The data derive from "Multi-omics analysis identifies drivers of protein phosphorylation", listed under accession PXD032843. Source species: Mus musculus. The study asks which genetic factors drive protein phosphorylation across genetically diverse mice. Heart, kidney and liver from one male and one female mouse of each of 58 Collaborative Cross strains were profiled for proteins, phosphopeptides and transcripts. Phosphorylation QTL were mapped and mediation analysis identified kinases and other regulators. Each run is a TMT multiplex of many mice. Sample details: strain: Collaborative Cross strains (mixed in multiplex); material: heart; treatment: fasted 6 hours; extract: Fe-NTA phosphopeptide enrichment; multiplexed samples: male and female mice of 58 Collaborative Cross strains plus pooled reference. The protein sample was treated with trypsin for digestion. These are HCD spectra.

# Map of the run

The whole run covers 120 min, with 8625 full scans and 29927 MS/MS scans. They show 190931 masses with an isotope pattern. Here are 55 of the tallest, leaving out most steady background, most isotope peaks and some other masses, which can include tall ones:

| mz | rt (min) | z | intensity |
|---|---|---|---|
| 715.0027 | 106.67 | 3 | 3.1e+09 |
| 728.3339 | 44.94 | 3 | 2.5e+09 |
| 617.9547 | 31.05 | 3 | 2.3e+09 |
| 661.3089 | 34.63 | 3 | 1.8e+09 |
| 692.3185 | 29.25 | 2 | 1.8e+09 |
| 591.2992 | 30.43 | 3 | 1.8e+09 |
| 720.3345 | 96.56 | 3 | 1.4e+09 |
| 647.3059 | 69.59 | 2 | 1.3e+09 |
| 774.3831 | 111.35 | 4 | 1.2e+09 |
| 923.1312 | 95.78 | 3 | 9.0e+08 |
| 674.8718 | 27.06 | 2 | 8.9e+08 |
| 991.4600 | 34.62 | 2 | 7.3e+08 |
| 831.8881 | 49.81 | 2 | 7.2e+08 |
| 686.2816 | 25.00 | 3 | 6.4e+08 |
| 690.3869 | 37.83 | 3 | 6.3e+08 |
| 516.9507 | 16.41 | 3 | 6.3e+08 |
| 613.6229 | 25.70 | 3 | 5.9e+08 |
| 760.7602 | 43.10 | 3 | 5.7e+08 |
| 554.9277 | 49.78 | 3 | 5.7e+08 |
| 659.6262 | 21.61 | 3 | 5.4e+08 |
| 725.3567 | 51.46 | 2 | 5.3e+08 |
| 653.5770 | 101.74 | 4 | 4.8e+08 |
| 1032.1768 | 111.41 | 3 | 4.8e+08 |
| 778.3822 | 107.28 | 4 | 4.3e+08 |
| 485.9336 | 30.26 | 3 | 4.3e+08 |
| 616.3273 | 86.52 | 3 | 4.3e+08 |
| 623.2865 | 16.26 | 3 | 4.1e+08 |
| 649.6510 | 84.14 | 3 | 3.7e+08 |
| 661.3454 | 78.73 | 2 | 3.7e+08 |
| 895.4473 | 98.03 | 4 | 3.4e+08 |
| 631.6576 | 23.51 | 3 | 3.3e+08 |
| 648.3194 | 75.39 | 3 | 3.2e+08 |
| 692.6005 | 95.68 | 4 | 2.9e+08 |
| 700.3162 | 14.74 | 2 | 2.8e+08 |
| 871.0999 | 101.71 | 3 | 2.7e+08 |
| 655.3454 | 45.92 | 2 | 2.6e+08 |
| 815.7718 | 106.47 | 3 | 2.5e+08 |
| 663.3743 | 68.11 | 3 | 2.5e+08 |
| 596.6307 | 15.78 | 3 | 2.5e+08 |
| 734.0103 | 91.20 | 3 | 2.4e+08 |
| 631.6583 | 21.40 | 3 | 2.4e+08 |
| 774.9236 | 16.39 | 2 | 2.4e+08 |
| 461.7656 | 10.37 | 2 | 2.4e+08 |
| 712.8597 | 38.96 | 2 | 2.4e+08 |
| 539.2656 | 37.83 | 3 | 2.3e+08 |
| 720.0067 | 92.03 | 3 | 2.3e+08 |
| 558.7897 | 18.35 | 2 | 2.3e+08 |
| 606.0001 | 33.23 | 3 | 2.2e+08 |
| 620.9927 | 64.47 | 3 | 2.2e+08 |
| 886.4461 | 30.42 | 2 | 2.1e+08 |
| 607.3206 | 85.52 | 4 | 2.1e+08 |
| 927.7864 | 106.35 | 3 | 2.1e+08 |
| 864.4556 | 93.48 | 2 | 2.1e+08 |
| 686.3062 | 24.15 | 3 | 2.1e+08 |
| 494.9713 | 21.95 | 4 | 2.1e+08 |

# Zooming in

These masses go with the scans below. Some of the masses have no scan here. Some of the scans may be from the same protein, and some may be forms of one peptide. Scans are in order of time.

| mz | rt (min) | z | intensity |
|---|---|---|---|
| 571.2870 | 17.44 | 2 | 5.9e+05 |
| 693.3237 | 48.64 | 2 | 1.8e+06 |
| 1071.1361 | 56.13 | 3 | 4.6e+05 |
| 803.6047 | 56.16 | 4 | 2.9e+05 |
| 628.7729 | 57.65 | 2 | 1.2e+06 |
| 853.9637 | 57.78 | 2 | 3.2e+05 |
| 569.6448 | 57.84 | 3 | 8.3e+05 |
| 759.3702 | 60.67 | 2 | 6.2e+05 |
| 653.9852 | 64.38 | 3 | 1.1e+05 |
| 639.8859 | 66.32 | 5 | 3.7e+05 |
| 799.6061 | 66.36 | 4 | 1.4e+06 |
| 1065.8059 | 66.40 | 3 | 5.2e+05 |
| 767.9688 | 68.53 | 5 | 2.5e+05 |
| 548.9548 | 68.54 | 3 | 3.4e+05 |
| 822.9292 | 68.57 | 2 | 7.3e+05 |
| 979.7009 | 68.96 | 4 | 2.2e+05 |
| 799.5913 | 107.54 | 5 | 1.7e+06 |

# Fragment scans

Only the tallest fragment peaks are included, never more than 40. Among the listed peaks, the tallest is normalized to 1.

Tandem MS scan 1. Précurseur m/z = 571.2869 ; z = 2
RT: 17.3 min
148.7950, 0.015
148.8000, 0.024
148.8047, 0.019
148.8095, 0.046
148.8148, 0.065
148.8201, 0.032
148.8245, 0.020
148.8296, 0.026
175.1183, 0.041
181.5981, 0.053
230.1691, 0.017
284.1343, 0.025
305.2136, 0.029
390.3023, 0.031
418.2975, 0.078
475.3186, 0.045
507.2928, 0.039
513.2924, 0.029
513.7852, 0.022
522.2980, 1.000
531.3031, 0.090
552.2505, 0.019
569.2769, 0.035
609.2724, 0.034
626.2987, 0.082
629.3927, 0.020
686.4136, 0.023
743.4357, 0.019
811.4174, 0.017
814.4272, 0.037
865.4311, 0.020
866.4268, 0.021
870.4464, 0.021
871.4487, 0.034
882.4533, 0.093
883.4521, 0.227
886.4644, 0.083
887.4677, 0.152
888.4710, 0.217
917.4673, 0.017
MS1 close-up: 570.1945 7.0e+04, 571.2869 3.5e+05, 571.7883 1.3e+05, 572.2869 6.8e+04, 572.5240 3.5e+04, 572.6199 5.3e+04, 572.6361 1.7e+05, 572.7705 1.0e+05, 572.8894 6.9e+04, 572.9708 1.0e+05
First choice: [+304.2071]-LGPGGGGS[+79.9663]R
Confidence: 99%
Lower-ranked matches: none in contention
Source protein: Transmembrane protein 11, mitochondrial (Tmem11, Q8BK08)
Peak assignments: 175.1183: y1, 305.2136: whole tag, 390.3023: a1, 418.2975: b1, 475.3186: b2, 522.2980: p-H3PO4++, 569.2769: y7-H3PO4, 626.2987: y8-H3PO4, 629.3927: b4, 686.4136: b5, 743.4357: b6

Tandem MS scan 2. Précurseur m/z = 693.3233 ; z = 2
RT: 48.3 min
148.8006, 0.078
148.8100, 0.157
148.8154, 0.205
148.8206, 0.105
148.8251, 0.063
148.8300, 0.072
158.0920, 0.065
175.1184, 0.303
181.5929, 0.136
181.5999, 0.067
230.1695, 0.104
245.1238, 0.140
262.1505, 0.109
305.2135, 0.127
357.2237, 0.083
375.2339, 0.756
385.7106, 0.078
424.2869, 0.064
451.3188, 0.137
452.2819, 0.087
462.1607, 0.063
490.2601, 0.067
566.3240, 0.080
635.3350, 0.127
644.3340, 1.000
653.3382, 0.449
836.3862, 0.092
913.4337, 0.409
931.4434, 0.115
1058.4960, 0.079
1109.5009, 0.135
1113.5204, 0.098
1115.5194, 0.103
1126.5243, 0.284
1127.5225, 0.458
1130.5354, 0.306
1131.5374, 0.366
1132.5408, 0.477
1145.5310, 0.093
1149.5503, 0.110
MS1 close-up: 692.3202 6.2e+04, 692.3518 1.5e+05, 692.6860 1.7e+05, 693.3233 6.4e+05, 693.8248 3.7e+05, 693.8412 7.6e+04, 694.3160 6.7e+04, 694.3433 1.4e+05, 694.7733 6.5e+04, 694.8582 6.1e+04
First choice: [+304.2071]-FNS[+79.9663]YDISR
Confidence: 99%
Lower-ranked matches: none in contention
Source protein: DENN domain-containing protein 5A (Dennd5a, Q6PAL8)
Peak assignments: 158.0920: y1-NH3, 175.1184: y1, 245.1238: y2-NH3, 262.1505: y2, 305.2135: whole tag, 357.2237: y3-H2O, 375.2339: y3, 424.2869: a1, 452.2819: b1, 490.2601: y4, 566.3240: b2, 644.3340: p-H3PO4++, 836.3862: y7-H3PO4, 913.4337: b5-H3PO4

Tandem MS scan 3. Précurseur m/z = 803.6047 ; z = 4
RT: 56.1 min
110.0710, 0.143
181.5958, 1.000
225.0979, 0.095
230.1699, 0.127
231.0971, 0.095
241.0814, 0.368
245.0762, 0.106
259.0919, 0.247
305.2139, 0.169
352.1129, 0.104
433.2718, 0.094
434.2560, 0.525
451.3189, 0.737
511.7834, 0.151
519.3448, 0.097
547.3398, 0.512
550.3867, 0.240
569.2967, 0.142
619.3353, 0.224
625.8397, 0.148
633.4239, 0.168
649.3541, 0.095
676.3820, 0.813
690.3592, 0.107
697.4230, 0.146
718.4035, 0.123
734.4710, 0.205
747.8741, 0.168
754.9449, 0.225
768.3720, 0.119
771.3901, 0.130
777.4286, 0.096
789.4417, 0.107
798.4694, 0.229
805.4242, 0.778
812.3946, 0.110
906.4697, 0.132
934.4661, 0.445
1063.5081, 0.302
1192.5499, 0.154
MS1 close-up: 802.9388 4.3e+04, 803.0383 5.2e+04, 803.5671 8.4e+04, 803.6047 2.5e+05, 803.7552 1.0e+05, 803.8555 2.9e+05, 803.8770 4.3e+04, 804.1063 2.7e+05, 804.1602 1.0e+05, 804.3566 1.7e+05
First choice: [+304.2071]-ELEEEEENS[+79.9663]DEDELDSHTM[+15.9949]VK[+304.2071]
Confidence: 99%
Lower-ranked matches: none in contention
Source protein: Serine/threonine-protein kinase 3 (Stk3, Q9JI10)
Peak assignments: 110.0710: immonium H, 225.0979: internal SH, 231.0971: internal EE-CO, 241.0814: internal EE-H2O, 245.0762: internal DE, 259.0919: internal EE, 305.2139: whole tag, 434.2560: b1, 451.3189: y1, 511.7834: y6++, 519.3448: a2, 547.3398: b2, 550.3867: y2, 569.2967: y7++, 625.8397: y8++, 633.4239: y3-CH4SO, 676.3820: b3, 690.3592: y9++, 697.4230: y3, 734.4710: y4-CH4SO, 747.8741: y10++, 777.4286: a4, 798.4694: y4, 805.4242: b4, 812.3946: y11++, 906.4697: a5, 934.4661: b5, 1063.5081: b6, 1192.5499: b7

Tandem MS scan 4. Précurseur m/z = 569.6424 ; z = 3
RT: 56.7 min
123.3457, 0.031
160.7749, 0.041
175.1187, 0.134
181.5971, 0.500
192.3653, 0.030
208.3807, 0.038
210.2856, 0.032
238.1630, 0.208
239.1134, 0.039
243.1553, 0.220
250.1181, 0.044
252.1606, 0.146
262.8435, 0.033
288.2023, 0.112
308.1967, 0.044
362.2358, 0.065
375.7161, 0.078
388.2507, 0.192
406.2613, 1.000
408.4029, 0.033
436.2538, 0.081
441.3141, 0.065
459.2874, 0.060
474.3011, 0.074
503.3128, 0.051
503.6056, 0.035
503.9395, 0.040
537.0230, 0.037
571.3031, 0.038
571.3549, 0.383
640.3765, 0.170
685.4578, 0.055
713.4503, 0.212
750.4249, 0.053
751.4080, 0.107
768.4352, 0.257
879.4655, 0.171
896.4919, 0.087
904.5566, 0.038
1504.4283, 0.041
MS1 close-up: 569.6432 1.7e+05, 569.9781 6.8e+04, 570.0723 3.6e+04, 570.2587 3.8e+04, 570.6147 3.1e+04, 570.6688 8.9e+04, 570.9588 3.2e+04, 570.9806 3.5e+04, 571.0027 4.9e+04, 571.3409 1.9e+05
First choice: [+304.2071]-TPPLQQS[+79.9663]PSVIR
Confidence: 99%
Lower-ranked matches: none in contention
Source protein: DENN domain-containing protein 5A (Dennd5a, Q6PAL8)
Peak assignments: 175.1187: y1, 288.2023: y2, 308.1967: internal PPL, 406.2613: b1, 436.2538: internal PPLQ, 474.3011: y4, 503.3128: b2, 571.3549: y5, 640.3765: y6-H3PO4, 685.4578: a4, 713.4503: b4, 768.4352: y7-H3PO4, 896.4919: y8-H3PO4

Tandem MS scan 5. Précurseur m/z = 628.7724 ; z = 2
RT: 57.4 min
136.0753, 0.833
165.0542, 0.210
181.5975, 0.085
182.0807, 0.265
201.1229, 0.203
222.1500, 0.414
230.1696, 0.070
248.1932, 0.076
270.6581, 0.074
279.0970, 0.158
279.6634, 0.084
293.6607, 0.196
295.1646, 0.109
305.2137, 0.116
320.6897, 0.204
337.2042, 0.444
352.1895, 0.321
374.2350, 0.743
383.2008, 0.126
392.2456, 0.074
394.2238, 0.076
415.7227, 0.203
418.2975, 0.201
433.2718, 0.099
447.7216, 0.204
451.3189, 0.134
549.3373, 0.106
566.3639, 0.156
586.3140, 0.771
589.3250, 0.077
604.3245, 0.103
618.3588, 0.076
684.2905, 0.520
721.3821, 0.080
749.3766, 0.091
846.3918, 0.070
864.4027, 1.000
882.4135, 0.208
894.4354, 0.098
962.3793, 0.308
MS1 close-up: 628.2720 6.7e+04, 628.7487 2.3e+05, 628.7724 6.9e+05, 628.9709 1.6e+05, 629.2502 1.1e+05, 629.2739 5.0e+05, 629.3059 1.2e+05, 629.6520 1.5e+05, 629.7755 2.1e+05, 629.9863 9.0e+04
First choice: not identified

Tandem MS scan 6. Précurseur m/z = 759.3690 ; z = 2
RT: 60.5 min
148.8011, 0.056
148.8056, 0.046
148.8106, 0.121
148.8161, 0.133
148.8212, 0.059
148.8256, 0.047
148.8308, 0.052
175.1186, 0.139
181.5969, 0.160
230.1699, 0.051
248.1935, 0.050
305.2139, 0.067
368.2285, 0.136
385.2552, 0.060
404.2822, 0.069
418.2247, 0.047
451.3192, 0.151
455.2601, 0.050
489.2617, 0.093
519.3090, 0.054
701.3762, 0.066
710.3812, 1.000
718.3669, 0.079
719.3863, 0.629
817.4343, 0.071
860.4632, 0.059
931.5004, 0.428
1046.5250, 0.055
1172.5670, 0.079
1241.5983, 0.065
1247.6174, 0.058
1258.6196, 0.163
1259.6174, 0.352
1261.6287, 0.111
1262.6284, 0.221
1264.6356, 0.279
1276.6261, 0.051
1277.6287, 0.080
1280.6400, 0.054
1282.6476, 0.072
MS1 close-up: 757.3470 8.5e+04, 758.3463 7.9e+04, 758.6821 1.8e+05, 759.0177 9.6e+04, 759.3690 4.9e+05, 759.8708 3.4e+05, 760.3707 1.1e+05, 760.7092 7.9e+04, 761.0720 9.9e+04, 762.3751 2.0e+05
First choice: [+304.2071]-S[+79.9663]DASAVMSPLR
Confidence: 99%
Lower-ranked matches: none in contention
Source protein: DENN domain-containing protein 5A (Dennd5a, Q6PAL8)
Peak assignments: 175.1186: y1, 305.2139: whole tag, 368.2285: y3-NH3, 385.2552: y3, 455.2601: y4-NH3, 489.2617: b2-H3PO4, 710.3812: p-H3PO4++, 718.3669: b5-H3PO4, 817.4343: b6-H3PO4, 860.4632: y8, 931.5004: y9, 1046.5250: y10

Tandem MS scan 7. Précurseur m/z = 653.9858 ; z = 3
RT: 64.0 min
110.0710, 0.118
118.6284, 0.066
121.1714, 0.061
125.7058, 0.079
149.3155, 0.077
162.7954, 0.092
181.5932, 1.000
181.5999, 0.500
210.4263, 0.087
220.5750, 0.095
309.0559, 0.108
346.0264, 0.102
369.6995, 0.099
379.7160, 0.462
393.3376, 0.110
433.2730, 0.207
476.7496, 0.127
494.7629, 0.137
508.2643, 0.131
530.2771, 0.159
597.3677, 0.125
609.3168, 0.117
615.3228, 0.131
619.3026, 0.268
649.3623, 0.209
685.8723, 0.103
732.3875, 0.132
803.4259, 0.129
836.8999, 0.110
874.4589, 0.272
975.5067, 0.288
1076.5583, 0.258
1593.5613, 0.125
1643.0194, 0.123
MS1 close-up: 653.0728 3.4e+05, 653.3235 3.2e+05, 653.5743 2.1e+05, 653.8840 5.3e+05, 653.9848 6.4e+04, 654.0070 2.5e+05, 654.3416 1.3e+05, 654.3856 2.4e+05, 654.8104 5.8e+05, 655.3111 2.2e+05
First choice: [+304.2071]-QFS[+79.9663]HTTAALEEVSR
Confidence: 98%
Lower-ranked matches: none in contention
Source protein: Reticulon-3 (Rtn3, Q9ES97)
Peak assignments: 110.0710: immonium H, 433.2730: b1, 494.7629: b6-H3PO4++, 530.2771: b7-H3PO4++, 619.3026: y5, 649.3623: b3-H3PO4, 732.3875: y6, 803.4259: y7, 874.4589: y8, 975.5067: y9, 1076.5583: y10

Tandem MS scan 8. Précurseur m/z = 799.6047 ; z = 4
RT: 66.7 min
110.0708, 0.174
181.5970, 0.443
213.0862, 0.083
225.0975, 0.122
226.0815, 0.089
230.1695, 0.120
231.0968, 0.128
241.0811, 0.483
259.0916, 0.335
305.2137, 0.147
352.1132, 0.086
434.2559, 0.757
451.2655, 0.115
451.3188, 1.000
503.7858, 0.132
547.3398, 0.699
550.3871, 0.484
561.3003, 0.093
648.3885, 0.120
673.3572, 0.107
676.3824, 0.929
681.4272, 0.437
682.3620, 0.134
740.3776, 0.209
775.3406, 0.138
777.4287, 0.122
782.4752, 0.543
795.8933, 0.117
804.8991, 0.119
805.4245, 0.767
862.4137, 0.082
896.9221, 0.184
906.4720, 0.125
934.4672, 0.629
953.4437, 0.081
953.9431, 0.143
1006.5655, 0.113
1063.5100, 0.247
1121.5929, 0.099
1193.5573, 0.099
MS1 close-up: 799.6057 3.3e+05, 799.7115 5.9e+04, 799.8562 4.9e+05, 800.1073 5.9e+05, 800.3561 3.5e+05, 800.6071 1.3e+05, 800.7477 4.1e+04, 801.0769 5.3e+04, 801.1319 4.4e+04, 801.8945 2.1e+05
Relative to scan 3, the neutral mass is about 16.00 Da lighter. The peaks in common include scan 3's b1, b2, b3, b4, b5, b6, y1 and y2. Moved by the same mass, divided by the ion's charge: scan 3's y3 to 681.4272, y4 to 782.4752, y6++ to 503.7858, y7++ to 561.3003, y9++ to 682.3620.
First choice: [+304.2071]-ELEEEEENS[+79.9663]DEDELDSHTMVK[+304.2071]
Confidence: 99%
Lower-ranked matches: none in contention
Source protein: Serine/threonine-protein kinase 3 (Stk3, Q9JI10)
Peak assignments: 110.0708: immonium H, 225.0975: internal SH, 231.0968: internal EE-CO, 241.0811: internal EE-H2O, 259.0916: internal EE, 305.2137: whole tag, 434.2559: b1, 451.2655: y5-H2O++, 451.3188: y1, 503.7858: y6++, 547.3398: b2, 550.3871: y2, 561.3003: y7++, 648.3885: a3, 673.3572: y9-H2O++, 676.3824: b3, 681.4272: y3, 682.3620: y9++, 777.4287: a4, 782.4752: y4, 805.4245: b4, 906.4720: a5, 934.4672: b5, 953.4437: y14-H3PO4++, 953.9431: y14-H3PO4++ M+1, 1006.5655: y6, 1063.5100: b6, 1121.5929: y7

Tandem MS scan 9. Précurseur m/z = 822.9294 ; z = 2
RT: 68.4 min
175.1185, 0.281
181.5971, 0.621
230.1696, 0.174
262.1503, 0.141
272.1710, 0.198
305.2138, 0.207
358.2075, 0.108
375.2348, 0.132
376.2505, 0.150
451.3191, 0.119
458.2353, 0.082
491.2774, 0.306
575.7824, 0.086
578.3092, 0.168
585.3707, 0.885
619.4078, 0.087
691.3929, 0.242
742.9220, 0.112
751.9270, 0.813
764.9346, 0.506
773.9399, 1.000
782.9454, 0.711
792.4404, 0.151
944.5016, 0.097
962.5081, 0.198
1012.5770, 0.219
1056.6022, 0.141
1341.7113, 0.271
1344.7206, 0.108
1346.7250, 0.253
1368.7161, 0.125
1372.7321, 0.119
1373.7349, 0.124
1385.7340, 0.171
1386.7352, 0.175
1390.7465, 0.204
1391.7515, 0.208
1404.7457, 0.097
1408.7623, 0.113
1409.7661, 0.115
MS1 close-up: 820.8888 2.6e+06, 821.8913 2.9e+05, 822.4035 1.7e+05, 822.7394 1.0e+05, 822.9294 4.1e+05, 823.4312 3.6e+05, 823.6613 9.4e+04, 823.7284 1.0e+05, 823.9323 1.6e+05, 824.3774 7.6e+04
First choice: [+304.2071]-ADSLTTS[+79.9663]PILSR
Confidence: 90%
Lower-ranked matches: [+304.2071]-ADSLTT[+79.9663]SPILSR (5%)
The peaks do not settle the modification site.
Source protein: Protein inturned (Intu, Q059U7)
Peak assignments for the first candidate: 175.1185: y1, 262.1503: y2, 305.2138: whole tag, 358.2075: y3-NH3, 375.2348: y3, 376.2505: b1, 491.2774: b2, 578.3092: b3, 585.3707: y5, 691.3929: b4, 773.9399: p-H3PO4++, 792.4404: b5, 962.5081: b7-H3PO4, 1056.6022: y10-H3PO4

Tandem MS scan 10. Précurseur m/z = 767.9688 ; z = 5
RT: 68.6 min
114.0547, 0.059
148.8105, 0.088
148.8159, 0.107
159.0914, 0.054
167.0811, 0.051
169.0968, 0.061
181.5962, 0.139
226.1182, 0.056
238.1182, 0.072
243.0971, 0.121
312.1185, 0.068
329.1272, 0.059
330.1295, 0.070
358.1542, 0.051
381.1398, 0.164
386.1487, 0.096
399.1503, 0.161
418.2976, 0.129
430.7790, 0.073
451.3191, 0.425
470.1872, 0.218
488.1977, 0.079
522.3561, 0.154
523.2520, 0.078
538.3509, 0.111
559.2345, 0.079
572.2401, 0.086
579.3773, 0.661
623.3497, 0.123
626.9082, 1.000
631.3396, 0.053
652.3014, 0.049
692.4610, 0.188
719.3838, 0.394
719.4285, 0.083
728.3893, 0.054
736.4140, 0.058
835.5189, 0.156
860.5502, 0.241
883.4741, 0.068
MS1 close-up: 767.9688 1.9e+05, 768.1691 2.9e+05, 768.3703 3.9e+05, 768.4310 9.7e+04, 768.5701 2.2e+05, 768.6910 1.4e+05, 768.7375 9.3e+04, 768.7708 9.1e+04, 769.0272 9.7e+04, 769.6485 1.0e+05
First choice: [+42.0106]-AESSAATQSPSVSSSSSGAEPSALGGGGGSPGAC[+57.0215]PALGAK[+304.2071]
Confidence: 90%
Lower-ranked matches: none in contention
Source protein: Reticulon-3 (Rtn3, Q9ES97)
Peak assignments: 114.0547: b1, 169.0968: internal PA, 226.1182: internal PGA, 243.0971: b2, 312.1185: b3-H2O, 329.1272: internal AC[+57.0215]P, 330.1295: b3, 386.1487: internal PGAC[+57.0215], 399.1503: b4-H2O, 430.7790: y6++, 451.3191: y1, 470.1872: b5-H2O, 488.1977: b5, 522.3561: y2, 559.2345: b6, 579.3773: y3, 623.3497: y10++, 692.4610: y4, 860.5502: y6

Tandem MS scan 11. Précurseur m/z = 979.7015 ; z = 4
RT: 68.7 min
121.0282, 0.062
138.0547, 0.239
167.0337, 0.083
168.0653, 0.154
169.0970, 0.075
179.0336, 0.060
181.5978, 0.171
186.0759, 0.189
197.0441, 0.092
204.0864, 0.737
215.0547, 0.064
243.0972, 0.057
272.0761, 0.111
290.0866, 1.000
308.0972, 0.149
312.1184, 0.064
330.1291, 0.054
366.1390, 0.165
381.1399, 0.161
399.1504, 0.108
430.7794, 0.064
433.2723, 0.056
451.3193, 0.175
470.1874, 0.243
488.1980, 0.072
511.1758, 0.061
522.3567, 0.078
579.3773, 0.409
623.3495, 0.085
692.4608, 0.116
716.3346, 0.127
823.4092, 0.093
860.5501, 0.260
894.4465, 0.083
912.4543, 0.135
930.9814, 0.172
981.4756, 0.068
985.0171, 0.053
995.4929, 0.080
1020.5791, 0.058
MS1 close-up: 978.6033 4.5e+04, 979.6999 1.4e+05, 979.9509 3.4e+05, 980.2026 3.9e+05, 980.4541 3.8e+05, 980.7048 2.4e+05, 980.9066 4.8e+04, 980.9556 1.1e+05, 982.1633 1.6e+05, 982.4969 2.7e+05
Relative to scan 10, this peptide measures about 79.97 Da heavier. The peaks in common include scan 10's b5, y1, y2, y3, y4, y6, y6++ and y10++.
First choice: [+42.0106]-AESSAATQS[+79.9663]PSVSSSSSGAEPSALGGGGGSPGAC[+57.0215]PALGAK[+304.2071]
Confidence: 60%
Lower-ranked matches: [+42.0106]-AESSAATQSPSVSSSSSGAEPSALGGGGGS[+79.9663]PGAC[+57.0215]PALGAK[+304.2071] (5%); [+42.0106]-AESSAAT[+79.9663]QSPSVSSSSSGAEPSALGGGGGSPGAC[+57.0215]PALGAK[+304.2071] (5%)
The peaks do not settle the modification site.
Source protein: Reticulon-3 (Rtn3, Q9ES97), if the peptide is right
Peak assignments for the first candidate: 243.0972: b2, 312.1184: b3-H2O, 330.1291: b3, 399.1504: b4-H2O, 430.7794: y6++, 451.3193: y1, 470.1874: b5-H2O, 488.1980: b5, 522.3567: y2, 579.3773: y3, 623.3495: y10++, 692.4608: y4, 860.5501: y6, 985.0171: y20-NH3++, 1020.5791: y7

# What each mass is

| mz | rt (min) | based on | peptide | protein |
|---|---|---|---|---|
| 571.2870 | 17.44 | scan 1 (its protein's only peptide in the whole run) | [+304.2071]-LGPGGGGS[+79.9663]R | Tmem11 (rests on one peptide) |
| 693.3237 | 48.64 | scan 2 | [+304.2071]-FNS[+79.9663]YDISR | Dennd5a |
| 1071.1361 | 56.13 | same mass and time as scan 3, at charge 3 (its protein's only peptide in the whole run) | [+304.2071]-ELEEEEENS[+79.9663]DEDELDSHTM[+15.9949]VK[+304.2071] | Stk3 (rests on one peptide) |
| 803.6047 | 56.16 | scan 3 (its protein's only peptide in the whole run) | [+304.2071]-ELEEEEENS[+79.9663]DEDELDSHTM[+15.9949]VK[+304.2071] | Stk3 (rests on one peptide) |
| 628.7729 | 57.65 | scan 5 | unassigned | - |
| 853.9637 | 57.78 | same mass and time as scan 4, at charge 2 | [+304.2071]-TPPLQQS[+79.9663]PSVIR | Dennd5a |
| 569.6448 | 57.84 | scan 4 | [+304.2071]-TPPLQQS[+79.9663]PSVIR | Dennd5a |
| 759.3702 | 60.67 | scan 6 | [+304.2071]-S[+79.9663]DASAVMSPLR | Dennd5a |
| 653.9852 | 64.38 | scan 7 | [+304.2071]-QFS[+79.9663]HTTAALEEVSR | Rtn3 |
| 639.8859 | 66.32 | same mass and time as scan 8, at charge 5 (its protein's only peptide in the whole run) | [+304.2071]-ELEEEEENS[+79.9663]DEDELDSHTMVK[+304.2071] | Stk3 (rests on one peptide) |
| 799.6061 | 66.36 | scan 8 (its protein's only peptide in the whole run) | [+304.2071]-ELEEEEENS[+79.9663]DEDELDSHTMVK[+304.2071] | Stk3 (rests on one peptide) |
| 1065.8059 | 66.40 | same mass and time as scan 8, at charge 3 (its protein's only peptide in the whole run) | [+304.2071]-ELEEEEENS[+79.9663]DEDELDSHTMVK[+304.2071] | Stk3 (rests on one peptide) |
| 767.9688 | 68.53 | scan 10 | [+42.0106]-AESSAATQSPSVSSSSSGAEPSALGGGGGSPGAC[+57.0215]PALGAK[+304.2071] | Rtn3 |
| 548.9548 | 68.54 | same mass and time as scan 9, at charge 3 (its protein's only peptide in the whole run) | [+304.2071]-ADSLTTS[+79.9663]PILSR (site uncertain) | Intu (rests on one peptide) |
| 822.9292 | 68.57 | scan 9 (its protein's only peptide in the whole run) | [+304.2071]-ADSLTTS[+79.9663]PILSR (site uncertain) | Intu (rests on one peptide) |
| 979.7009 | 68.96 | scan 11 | [+42.0106]-AESSAATQS[+79.9663]PSVSSSSSGAEPSALGGGGGSPGAC[+57.0215]PALGAK[+304.2071] (uncertain) | Rtn3, if the peptide is right |
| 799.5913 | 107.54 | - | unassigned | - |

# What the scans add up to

- Scans 2, 4 and 6: 3 peptides of DENN domain-containing protein 5A (Dennd5a, Q6PAL8). These scans cover residues 191-198, 851-861 and 1079-1090 of its 1287 residues.
- Scans 7 and 10: 2 peptides of Reticulon-3 (Rtn3, Q9ES97). These scans cover residues 2-41 and 301-314 of its 964 residues. Scan 11 may belong here too.